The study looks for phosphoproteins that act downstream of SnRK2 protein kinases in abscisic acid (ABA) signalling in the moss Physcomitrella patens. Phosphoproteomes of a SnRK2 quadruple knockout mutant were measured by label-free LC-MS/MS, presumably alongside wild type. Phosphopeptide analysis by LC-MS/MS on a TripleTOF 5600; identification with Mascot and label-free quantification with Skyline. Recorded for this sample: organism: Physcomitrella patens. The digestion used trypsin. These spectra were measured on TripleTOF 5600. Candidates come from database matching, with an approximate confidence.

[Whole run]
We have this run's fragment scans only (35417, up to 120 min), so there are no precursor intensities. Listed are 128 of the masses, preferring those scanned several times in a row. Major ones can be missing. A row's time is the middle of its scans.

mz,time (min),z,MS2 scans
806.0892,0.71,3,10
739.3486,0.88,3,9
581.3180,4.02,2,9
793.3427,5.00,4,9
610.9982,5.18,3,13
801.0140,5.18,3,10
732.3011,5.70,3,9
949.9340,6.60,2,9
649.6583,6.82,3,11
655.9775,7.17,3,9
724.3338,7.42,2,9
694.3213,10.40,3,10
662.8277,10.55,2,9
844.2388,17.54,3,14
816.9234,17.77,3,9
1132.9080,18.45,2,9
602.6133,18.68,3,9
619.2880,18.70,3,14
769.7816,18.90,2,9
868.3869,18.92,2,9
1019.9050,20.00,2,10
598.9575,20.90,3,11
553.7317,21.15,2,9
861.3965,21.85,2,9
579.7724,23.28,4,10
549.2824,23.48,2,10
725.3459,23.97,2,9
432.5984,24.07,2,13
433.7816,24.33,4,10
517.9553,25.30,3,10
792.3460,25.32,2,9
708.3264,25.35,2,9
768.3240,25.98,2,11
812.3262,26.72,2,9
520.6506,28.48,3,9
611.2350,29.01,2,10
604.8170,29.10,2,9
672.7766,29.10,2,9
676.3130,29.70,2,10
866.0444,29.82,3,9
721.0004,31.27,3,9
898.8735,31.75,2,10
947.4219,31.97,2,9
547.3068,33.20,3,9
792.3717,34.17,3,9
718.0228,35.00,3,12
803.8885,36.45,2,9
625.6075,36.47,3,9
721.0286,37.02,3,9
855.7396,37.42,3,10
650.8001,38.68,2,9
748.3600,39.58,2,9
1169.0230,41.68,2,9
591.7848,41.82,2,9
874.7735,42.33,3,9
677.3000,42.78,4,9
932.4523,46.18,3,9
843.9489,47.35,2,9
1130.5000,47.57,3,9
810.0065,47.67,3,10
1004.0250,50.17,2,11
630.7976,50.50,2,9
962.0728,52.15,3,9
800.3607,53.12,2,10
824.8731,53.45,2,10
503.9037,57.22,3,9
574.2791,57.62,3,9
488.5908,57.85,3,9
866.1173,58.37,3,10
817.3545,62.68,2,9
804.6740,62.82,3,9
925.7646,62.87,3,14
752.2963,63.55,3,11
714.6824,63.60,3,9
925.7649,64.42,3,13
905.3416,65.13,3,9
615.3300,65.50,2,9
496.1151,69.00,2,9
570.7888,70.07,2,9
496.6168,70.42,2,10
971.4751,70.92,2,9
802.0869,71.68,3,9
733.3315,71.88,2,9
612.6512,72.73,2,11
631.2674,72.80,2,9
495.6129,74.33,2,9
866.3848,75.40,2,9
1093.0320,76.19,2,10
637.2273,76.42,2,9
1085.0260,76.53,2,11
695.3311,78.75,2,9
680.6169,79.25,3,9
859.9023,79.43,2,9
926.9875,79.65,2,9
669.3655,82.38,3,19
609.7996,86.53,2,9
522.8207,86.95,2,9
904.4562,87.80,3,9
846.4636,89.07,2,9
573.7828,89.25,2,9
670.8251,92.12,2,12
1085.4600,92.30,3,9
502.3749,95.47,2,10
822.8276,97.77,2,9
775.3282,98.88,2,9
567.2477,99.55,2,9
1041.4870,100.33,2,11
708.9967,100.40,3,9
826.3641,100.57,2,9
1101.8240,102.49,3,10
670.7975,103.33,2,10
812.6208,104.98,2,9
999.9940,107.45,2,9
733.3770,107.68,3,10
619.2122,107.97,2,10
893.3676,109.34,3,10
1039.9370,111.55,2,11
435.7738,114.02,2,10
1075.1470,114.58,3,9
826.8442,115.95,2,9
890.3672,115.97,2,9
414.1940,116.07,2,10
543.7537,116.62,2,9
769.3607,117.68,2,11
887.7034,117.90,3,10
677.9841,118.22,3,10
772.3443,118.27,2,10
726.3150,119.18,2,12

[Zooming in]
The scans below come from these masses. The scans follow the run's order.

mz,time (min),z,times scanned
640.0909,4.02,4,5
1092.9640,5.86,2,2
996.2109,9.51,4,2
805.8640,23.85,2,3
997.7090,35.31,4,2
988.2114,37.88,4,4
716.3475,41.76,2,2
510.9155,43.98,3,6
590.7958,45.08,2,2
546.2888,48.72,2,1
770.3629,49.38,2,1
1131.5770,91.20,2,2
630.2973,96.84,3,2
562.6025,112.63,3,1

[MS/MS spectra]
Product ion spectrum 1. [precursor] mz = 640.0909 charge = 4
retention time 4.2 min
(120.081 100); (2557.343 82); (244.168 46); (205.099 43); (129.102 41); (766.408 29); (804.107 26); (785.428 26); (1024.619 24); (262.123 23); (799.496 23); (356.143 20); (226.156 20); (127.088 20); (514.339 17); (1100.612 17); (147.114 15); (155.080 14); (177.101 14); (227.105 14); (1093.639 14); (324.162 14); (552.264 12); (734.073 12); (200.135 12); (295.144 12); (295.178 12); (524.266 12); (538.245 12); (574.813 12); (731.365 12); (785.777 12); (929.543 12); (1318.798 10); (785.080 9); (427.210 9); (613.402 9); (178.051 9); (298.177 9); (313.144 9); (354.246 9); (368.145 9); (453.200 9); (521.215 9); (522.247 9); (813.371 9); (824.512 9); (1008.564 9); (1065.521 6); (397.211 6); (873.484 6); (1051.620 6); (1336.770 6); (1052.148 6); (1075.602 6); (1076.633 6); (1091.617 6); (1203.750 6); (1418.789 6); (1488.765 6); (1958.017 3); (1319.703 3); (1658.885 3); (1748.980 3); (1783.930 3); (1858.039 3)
Possible peptides:
- FGGPPEEVTVKPKS(ph)PQSVVAAKPK: 0.98
Assigned peaks:
* 120.081 = imm. F
* 129.102 = y1-H2O
* 147.114 = y1
* 177.101 = a2
* 205.099 = b2
* 226.156 = y2-H2O
* 244.168 = y2
* 262.123 = b3
* 453.200 = internal-PPEE
* 514.339 = y5
* 521.215 = internal-KS(ph)PQ
* 574.813 = y21++++
* 613.402 = y6
* 785.080 = y22+++
* 799.496 = y8
* 804.107 = y23+++
* 813.371 = b8
* 1024.619 = y10
* 1093.639 = y11-H3PO4
* 1318.798 = y13-H3PO4
* 1319.703 = y12
* 2557.343 = parent

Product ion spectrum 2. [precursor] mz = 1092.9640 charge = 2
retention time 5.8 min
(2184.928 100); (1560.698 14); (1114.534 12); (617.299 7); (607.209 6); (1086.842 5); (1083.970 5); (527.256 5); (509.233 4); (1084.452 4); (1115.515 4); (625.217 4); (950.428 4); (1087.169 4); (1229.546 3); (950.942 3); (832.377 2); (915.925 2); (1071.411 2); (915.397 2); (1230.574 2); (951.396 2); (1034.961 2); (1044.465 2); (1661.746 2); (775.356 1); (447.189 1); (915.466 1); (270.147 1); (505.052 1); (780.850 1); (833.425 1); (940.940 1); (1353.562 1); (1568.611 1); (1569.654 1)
Possible peptides:
- TSS(ph)PATPSFDPNAGGTPGSGSGR: 0.60
- TS(ph)SPATPSFDPNAGGTPGSGSGR: 0.15
- T(ph)SSPATPSFDPNAGGTPGSGSGR: 0.15
Localization is not certain.
Assigned peaks under the best match:
* 447.189 = internal-PSFD
* 509.233 = y12++
* 527.256 = b6-H3PO4
* 607.209 = b6-H2O
* 617.299 = y7
* 625.217 = b6
* 775.356 = y9
* 780.850 = y17++
* 832.377 = y10
* 1071.411 = b10
* 1083.970 = parent-H2O++
* 1084.452 = parent-NH3++
* 1114.534 = y13
* 1229.546 = y14
* 1353.562 = b13
* 1560.698 = y17
* 1568.611 = b16
* 1661.746 = y18

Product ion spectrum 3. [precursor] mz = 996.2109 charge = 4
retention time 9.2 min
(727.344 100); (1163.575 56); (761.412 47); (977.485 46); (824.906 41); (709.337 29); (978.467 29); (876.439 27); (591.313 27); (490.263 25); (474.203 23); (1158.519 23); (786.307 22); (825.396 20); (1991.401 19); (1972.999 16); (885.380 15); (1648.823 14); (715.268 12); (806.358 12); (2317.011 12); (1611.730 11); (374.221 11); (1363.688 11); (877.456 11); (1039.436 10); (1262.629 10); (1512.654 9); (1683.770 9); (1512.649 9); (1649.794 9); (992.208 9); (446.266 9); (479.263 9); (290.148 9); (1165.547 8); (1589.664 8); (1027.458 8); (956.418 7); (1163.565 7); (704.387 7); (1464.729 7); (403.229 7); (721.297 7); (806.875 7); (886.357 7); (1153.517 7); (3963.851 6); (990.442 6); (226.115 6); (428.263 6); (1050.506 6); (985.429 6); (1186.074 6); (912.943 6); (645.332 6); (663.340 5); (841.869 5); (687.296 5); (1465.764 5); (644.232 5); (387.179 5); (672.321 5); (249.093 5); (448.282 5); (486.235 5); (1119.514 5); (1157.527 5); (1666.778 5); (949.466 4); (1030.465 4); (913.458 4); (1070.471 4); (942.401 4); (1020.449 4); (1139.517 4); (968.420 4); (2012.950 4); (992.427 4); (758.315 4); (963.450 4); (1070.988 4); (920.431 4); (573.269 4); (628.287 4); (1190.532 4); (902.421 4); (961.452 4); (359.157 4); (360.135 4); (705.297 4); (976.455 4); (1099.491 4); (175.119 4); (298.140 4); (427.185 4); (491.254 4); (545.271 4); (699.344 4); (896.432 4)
Possible peptides:
- M(ox)TPQPGVPAEEC(cam)GAAVAAESSTGTW(ox)TTVWTDGLTSLDR: 0.90
Assigned peaks:
* 175.119 = y1
* 249.093 = b2
* 290.148 = y2
* 298.140 = internal-PAE
* 359.157 = internal-AAES
* 360.135 = internal-C(cam)GAA
* 403.229 = y3
* 427.185 = internal-PAEE
* 474.203 = b4
* 479.263 = internal-PQPGV
* 490.263 = y4
* 591.313 = y5
* 628.287 = b6
* 644.232 = internal-PAEEC(cam)G
* 699.344 = a7
* 704.387 = y6
* 709.337 = b7-H2O
* 727.344 = b7
* 761.412 = y7
* 824.906 = y14-H2O++
* 825.396 = y14-NH3++
* 876.439 = y8
* 912.943 = y16++
* 963.450 = y17++
* 977.485 = y9
* 1050.506 = y19++
* 1153.517 = b11
* 1163.565 = y10
* 1186.074 = y22++
* 1262.629 = y11
* 1363.688 = y12
* 1464.729 = y13
* 1512.649 = b15
* 1611.730 = b16
* 1648.823 = y14-H2O
* 1649.794 = y14-NH3
* 1666.778 = y14
* 1991.401 = parent++
* 2012.950 = y18

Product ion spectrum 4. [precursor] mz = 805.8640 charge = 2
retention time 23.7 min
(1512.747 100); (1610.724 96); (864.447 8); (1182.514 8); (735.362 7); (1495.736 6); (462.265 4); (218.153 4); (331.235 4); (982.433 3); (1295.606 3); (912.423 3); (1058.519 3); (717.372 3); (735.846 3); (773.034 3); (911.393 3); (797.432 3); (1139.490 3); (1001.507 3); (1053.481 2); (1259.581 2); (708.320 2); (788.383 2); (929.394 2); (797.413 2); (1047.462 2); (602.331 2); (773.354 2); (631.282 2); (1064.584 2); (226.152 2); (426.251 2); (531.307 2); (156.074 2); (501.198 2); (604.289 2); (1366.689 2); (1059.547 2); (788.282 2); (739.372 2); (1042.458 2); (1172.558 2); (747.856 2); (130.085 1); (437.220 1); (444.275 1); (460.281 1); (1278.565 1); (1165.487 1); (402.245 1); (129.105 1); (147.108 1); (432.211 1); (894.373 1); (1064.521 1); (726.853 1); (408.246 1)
Possible peptides:
- AS(ph)LSNGHFDAAELAK: 0.80
- ASLS(ph)NGHFDAAELAK: 0.15
Localization is not certain.
Assigned peaks under the best match:
* 130.085 = y1-NH3
* 218.153 = y2
* 331.235 = y3
* 460.281 = y4
* 531.307 = y5
* 717.372 = y7
* 864.447 = y8
* 911.393 = b9-H3PO4
* 982.433 = b10-H3PO4
* 1001.507 = y9
* 1053.481 = b11-H3PO4
* 1058.519 = y10
* 1172.558 = y11
* 1182.514 = b12-H3PO4
* 1259.581 = y12
* 1295.606 = b13-H3PO4
* 1610.724 = parent

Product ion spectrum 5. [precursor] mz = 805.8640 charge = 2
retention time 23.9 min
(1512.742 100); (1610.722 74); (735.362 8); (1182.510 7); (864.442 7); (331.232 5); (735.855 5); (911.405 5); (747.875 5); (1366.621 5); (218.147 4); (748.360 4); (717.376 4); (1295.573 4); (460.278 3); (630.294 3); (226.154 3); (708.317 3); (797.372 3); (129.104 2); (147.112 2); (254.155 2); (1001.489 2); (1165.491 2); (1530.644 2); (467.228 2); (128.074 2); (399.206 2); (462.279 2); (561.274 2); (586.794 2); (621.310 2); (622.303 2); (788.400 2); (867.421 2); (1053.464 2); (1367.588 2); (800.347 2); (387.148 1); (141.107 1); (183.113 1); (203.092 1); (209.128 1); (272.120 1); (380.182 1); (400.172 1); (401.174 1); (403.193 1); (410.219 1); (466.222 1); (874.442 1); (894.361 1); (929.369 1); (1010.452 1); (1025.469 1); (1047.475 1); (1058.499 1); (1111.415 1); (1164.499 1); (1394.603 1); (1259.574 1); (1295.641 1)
Possible peptides:
- AS(ph)LSNGHFDAAELAK: 0.80
- ASLS(ph)NGHFDAAELAK: 0.20
Localization is not certain.
Assigned peaks under the best match:
* 147.112 = y1
* 218.147 = y2
* 331.232 = y3
* 460.278 = y4
* 586.794 = y11++
* 621.310 = y12-H2O++
* 630.294 = y12++
* 717.376 = y7
* 864.442 = y8
* 894.361 = b8
* 911.405 = b9-H3PO4
* 1001.489 = y9
* 1053.464 = b11-H3PO4
* 1182.510 = b12-H3PO4
* 1366.621 = b14-H3PO4
* 1610.722 = parent

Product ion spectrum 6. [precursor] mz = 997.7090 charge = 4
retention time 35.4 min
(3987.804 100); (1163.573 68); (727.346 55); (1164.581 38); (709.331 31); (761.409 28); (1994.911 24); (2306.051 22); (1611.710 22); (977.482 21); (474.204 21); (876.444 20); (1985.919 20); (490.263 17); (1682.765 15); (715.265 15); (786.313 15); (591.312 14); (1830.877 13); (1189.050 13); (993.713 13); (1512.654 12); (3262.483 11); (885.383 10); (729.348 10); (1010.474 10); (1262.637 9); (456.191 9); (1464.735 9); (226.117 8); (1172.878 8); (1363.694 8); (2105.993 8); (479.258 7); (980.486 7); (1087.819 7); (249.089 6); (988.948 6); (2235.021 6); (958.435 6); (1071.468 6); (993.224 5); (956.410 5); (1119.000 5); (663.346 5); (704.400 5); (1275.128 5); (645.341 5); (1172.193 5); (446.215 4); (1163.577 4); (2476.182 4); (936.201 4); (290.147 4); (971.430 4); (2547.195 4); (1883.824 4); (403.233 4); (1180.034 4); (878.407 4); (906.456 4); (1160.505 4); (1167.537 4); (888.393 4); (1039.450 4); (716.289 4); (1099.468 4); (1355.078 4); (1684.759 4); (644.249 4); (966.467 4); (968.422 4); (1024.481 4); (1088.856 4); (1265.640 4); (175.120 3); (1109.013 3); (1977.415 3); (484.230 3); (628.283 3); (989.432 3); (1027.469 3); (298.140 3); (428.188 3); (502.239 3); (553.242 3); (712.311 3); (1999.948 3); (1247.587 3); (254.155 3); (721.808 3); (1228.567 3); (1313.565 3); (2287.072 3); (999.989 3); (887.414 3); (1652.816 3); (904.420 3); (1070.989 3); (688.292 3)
Possible peptides: no reliable match

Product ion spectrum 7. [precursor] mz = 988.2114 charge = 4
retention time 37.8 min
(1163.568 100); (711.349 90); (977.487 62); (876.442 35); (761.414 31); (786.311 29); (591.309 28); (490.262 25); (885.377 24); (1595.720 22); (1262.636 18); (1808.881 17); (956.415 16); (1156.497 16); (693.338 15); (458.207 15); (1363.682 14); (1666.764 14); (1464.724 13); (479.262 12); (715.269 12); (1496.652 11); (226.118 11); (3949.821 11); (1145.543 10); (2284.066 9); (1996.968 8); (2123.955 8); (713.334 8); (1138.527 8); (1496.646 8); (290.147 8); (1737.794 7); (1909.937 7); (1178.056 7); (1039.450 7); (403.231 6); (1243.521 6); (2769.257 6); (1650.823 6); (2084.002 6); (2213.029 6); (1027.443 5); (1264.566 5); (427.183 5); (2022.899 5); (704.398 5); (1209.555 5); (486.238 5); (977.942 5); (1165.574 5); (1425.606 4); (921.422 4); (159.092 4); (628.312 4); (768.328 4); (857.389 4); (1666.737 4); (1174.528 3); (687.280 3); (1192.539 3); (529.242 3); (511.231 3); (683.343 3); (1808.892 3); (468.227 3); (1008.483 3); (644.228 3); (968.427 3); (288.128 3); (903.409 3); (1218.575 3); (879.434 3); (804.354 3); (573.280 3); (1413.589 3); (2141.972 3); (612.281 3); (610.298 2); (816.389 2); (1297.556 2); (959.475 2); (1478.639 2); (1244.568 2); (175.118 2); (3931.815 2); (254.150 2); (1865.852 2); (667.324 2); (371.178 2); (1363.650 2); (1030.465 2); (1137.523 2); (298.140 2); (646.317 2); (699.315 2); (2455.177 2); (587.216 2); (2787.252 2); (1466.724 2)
Compared with scan 3, this peptide measures about 32.00 Da lighter. Recurring here: that scan's y6, y7, y8, y9, y10, y11, y12 and y13.
Possible peptides:
- MTPQPGVPAEEC(cam)GAAVAAESSTGTWTTVWTDGLTSLDR: 0.99
Assigned peaks:
* 159.092 = imm. W
* 175.118 = y1
* 226.118 = internal-PQ
* 254.150 = internal-PGV
* 290.147 = y2
* 298.140 = internal-PAE
* 403.231 = y3
* 427.183 = internal-PAEE
* 458.207 = b4
* 479.262 = internal-PQPGV
* 490.262 = y4
* 573.280 = y10-H2O++
* 587.216 = internal-PAEEC(cam)
* 591.309 = y5
* 612.281 = b6
* 693.338 = b7-H2O
* 704.398 = y6
* 711.349 = b7
* 761.414 = y7
* 876.442 = y8
* 879.434 = b9
* 959.475 = y9-H2O
* 977.487 = y9
* 1008.483 = b10
* 1137.523 = b11
* 1145.543 = y10-H2O
* 1163.568 = y10
* 1178.056 = y22++
* 1218.575 = y23-H2O++
* 1262.636 = y11
* 1297.556 = b12
* 1363.682 = y12
* 1425.606 = b14
* 1464.724 = y13
* 1478.639 = b15-H2O
* 1496.652 = b15
* 1595.720 = b16
* 1650.823 = y14
* 1666.764 = b17
* 1737.794 = b18
* 1808.881 = y16
* 1909.937 = y17
* 1996.968 = y18
* 2022.899 = b21-H2O
* 2084.002 = y19
* 2123.955 = b22-H2O
* 2141.972 = b22
* 2213.029 = y20
* 2284.066 = y21
* 2769.257 = b28-H2O
* 2787.252 = b28
* 3949.821 = parent

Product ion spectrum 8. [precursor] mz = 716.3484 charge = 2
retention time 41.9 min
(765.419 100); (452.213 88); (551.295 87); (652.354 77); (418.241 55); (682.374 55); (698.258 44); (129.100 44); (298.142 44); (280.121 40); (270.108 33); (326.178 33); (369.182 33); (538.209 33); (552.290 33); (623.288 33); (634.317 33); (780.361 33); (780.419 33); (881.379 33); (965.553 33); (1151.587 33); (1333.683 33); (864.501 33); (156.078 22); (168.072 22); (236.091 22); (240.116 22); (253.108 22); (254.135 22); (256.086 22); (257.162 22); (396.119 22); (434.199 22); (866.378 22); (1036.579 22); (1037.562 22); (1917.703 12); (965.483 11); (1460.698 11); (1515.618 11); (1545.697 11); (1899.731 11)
Possible peptides:
- S(ph)IDATVLTPQAVH: 0.99
Assigned peaks:
* 156.078 = y1
* 298.142 = b3-H3PO4
* 326.178 = y3
* 369.182 = b4-H3PO4
* 396.119 = b3
* 551.295 = y5
* 652.354 = y6
* 682.374 = b7-H3PO4
* 765.419 = y7
* 780.361 = b7
* 864.501 = y8
* 965.553 = y9
* 1036.579 = y10
* 1151.587 = y11

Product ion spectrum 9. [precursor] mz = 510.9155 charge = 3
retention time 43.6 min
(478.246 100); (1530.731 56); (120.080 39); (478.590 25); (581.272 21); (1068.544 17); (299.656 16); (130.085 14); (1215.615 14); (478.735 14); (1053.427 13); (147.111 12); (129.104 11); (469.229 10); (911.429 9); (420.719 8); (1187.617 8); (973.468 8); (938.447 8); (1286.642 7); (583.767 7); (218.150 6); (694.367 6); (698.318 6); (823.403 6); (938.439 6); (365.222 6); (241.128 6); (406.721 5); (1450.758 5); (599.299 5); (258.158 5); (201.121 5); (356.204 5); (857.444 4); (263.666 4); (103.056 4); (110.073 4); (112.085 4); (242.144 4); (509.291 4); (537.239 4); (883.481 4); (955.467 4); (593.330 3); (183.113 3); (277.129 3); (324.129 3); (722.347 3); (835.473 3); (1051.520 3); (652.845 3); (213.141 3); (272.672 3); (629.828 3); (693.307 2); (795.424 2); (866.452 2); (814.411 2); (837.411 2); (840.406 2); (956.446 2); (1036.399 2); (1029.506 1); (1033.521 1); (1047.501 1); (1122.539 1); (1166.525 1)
Possible peptides:
- TRS(ph)RDLEDLFAK: 0.95
Assigned peaks:
* 120.080 = imm. F
* 129.104 = y1-H2O
* 130.085 = y1-NH3
* 147.111 = y1
* 183.113 = y3++
* 201.121 = y2-NH3
* 218.150 = y2
* 241.128 = b2-NH3
* 242.144 = b4-H3PO4++
* 258.158 = b2
* 299.656 = b5-H3PO4++
* 356.204 = b6-H3PO4++
* 365.222 = y3
* 420.719 = b7-H3PO4++
* 583.767 = b9++
* 593.330 = y5
* 955.467 = b8-H3PO4
* 1036.399 = b8-NH3
* 1053.427 = b8
* 1068.544 = b9-H3PO4
* 1166.525 = b9
* 1215.615 = b10-H3PO4
* 1286.642 = b11-H3PO4
* 1530.731 = parent

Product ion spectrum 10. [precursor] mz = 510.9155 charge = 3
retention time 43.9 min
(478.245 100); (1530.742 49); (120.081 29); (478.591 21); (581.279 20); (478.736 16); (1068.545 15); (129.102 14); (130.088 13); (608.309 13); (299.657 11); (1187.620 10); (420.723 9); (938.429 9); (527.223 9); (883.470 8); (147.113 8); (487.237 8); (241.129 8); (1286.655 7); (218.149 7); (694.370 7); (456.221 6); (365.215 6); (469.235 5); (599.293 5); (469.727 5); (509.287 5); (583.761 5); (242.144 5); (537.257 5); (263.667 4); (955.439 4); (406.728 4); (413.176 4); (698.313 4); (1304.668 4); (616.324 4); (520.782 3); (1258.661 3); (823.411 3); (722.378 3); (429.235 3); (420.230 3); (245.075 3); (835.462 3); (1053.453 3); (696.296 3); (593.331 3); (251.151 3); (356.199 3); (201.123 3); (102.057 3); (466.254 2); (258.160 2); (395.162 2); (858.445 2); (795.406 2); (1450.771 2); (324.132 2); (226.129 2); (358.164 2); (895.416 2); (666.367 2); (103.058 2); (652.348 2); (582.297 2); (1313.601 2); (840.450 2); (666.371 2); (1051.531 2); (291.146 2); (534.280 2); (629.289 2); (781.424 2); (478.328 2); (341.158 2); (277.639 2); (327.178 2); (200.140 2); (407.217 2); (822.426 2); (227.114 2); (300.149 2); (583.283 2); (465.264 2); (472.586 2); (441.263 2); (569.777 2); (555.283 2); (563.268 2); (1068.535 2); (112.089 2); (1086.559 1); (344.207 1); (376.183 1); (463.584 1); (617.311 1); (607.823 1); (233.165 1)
Same precursor as scan 9 and at about the same time. Shared peaks include scan 9's b2, b9++, y1, y2, y3 and y5.
Possible peptides:
- TRS(ph)RDLEDLFAK: 0.98
Assigned peaks:
* 112.089 = imm. R-NH3
* 120.081 = imm. F
* 129.102 = y1-H2O
* 130.088 = y1-NH3
* 147.113 = y1
* 200.140 = y2-H2O
* 201.123 = y2-NH3
* 218.149 = y2
* 241.129 = b2-NH3
* 242.144 = b4-H3PO4++
* 258.160 = b2
* 299.657 = b5-H3PO4++
* 327.178 = b3-H3PO4
* 356.199 = b6-H3PO4++
* 358.164 = internal-DLE
* 365.215 = y3
* 420.723 = b7-H3PO4++
* 478.245 = b8-H3PO4++
* 527.223 = b8++
* 583.761 = b9++
* 593.331 = y5
* 608.309 = b10-H3PO4++
* 666.367 = y11-H3PO4++
* 696.296 = b5
* 722.378 = y6
* 835.462 = y7
* 840.450 = b7-H3PO4
* 938.429 = b7
* 1053.453 = b8
* 1068.545 = b9-H3PO4
* 1286.655 = b11-H3PO4
* 1313.601 = b10
* 1530.742 = parent

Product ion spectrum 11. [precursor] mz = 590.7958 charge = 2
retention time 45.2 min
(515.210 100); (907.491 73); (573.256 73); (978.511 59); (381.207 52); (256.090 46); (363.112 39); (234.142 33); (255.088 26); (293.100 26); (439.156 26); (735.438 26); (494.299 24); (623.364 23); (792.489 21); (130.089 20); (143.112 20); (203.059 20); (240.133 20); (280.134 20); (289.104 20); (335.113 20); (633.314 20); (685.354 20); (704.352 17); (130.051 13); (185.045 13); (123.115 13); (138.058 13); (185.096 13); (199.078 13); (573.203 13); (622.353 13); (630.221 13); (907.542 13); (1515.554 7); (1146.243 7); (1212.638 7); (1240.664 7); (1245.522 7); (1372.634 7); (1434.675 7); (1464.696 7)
Possible peptides:
- DSADGLQLFSK: 0.99
Assigned peaks:
* 234.142 = y2
* 256.090 = b3-H2O
* 381.207 = y3
* 494.299 = y4
* 622.353 = y5
* 735.438 = y6
* 907.491 = y8
* 978.511 = y9

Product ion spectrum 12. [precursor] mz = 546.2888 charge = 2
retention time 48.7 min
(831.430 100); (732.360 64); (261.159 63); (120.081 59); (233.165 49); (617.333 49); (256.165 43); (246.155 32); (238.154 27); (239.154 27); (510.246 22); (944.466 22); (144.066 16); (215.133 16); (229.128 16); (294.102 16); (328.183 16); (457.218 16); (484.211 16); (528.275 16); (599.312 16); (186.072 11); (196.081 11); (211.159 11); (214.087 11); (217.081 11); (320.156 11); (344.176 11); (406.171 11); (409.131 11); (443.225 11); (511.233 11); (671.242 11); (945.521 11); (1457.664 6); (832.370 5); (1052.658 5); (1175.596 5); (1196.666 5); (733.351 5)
Possible peptides:
- FLVDELEAR: 0.98
Assigned peaks:
* 120.081 = imm. F
* 229.128 = y2-NH3
* 233.165 = a2
* 246.155 = y2
* 261.159 = b2
* 599.312 = y5-H2O
* 617.333 = y5
* 732.360 = y6
* 831.430 = y7

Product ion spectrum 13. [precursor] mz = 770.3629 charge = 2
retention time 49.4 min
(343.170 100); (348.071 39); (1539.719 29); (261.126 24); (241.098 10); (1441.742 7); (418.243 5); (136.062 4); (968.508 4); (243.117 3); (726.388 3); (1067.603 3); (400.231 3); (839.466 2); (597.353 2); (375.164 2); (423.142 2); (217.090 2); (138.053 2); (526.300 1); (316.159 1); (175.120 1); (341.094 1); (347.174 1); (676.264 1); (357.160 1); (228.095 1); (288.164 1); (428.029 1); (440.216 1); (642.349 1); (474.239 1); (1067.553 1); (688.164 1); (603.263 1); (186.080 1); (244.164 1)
Possible peptides:
- SAS(ph)FVELEAHTIR: 0.50
- S(ph)ASFVELEAHTIR: 0.40
Localization is not certain.
Assigned peaks under the best match:
* 175.120 = y1
* 228.095 = b3-H3PO4
* 375.164 = b4-H3PO4
* 474.239 = b5-H3PO4
* 526.300 = y4
* 597.353 = y5
* 642.349 = y11-H3PO4++
* 726.388 = y6
* 839.466 = y7
* 968.508 = y8
* 1067.603 = y9
* 1539.719 = parent

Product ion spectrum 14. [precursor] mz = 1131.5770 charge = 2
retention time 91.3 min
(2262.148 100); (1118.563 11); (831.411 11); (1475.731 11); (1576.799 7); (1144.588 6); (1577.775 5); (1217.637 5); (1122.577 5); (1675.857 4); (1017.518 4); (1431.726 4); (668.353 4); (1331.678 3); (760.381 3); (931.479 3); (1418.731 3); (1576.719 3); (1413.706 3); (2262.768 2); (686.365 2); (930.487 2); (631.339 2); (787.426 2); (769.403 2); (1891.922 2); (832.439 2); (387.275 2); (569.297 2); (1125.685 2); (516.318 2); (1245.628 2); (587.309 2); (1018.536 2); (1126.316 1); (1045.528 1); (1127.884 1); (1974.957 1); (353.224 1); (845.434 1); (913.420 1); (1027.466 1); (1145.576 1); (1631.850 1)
Possible peptides:
- GLTVSEVTGSNVTSVAEDEVLR: 0.99
Assigned peaks:
* 353.224 = b4-H2O
* 387.275 = y3
* 516.318 = y4
* 569.297 = b6-H2O
* 587.309 = b6
* 631.339 = y5
* 668.353 = b7-H2O
* 686.365 = b7
* 760.381 = y6
* 769.403 = b8-H2O
* 787.426 = b8
* 831.411 = y7
* 930.487 = y8
* 931.479 = b10
* 1017.518 = y9
* 1045.528 = b11
* 1118.563 = y10
* 1122.577 = parent-H2O++
* 1144.588 = b12
* 1217.637 = y11
* 1245.628 = b13
* 1331.678 = y12
* 1413.706 = b15-H2O
* 1418.731 = y13
* 1431.726 = b15
* 1475.731 = y14
* 1576.799 = y15
* 1675.857 = y16
* 1891.922 = y18
* 1974.957 = b20
* 2262.148 = parent

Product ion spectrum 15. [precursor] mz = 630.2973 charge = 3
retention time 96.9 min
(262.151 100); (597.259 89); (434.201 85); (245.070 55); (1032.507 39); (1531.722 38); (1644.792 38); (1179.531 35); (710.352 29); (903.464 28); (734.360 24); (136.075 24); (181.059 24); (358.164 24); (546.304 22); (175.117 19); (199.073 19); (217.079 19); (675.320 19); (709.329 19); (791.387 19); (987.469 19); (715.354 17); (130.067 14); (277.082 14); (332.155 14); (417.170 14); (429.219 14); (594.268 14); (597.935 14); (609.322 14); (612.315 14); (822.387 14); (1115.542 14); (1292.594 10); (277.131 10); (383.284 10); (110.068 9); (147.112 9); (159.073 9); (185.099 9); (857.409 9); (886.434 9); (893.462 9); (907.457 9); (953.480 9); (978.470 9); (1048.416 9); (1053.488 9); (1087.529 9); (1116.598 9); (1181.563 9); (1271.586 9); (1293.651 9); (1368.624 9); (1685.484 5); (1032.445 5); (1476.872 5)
Possible peptides:
- DEIIRFEEM(ox)LYGDSR: 0.99
Assigned peaks:
* 136.075 = imm. Y
* 175.117 = y1
* 217.079 = a2
* 262.151 = y2
* 358.164 = b3
* 417.170 = y4-NH3
* 434.201 = y4
* 546.304 = internal-IRFE
* 597.259 = y5
* 710.352 = y6
* 886.434 = b7-NH3
* 903.464 = b7
* 1032.507 = b8
* 1115.542 = b9-CH4SO
* 1179.531 = b9
* 1292.594 = b10
* 1531.722 = y12
* 1644.792 = y13

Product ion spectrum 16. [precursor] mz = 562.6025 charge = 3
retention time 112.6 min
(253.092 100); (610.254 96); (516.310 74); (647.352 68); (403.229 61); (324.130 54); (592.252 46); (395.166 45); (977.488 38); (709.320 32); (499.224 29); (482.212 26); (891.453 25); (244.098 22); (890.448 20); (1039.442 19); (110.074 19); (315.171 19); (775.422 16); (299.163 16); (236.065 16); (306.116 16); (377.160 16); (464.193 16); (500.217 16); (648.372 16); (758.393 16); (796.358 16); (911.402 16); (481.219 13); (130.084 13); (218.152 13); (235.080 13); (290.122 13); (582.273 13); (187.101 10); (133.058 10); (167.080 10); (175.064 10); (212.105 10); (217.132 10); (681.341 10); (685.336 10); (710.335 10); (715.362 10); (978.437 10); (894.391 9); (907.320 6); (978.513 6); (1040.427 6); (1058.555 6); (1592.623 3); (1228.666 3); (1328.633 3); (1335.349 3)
Possible peptides:
- DHAASQVSDQMLANAK: 0.99
Assigned peaks:
* 130.084 = y1-NH3
* 218.152 = y2
* 235.080 = b2-H2O
* 253.092 = b2
* 306.116 = b3-H2O
* 315.171 = y3-NH3
* 324.130 = b3
* 377.160 = b4-H2O
* 395.166 = b4
* 403.229 = y4
* 464.193 = b5-H2O
* 516.310 = y5
* 592.252 = b6-H2O
* 610.254 = b6
* 647.352 = y6
* 709.320 = b7
* 758.393 = y7-NH3
* 775.422 = y7
* 796.358 = b8
* 890.448 = y8
* 911.402 = b9
* 977.488 = y9
* 1039.442 = b10

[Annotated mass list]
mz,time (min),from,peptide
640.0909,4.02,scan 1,FGGPPEEVTVKPKS(ph)PQSVVAAKPK
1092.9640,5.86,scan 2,TSS(ph)PATPSFDPNAGGTPGSGSGR (site uncertain)
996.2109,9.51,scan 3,M(ox)TPQPGVPAEEC(cam)GAAVAAESSTGTW(ox)TTVWTDGLTSLDR
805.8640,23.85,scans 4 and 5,AS(ph)LSNGHFDAAELAK (site uncertain)
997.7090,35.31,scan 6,unknown
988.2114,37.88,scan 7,MTPQPGVPAEEC(cam)GAAVAAESSTGTWTTVWTDGLTSLDR
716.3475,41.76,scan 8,S(ph)IDATVLTPQAVH
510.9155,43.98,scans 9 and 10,TRS(ph)RDLEDLFAK
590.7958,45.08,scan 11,DSADGLQLFSK
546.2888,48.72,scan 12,FLVDELEAR
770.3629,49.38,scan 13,SAS(ph)FVELEAHTIR (site uncertain)
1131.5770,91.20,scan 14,GLTVSEVTGSNVTSVAEDEVLR
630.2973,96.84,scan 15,DEIIRFEEM(ox)LYGDSR
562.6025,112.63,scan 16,DHAASQVSDQMLANAK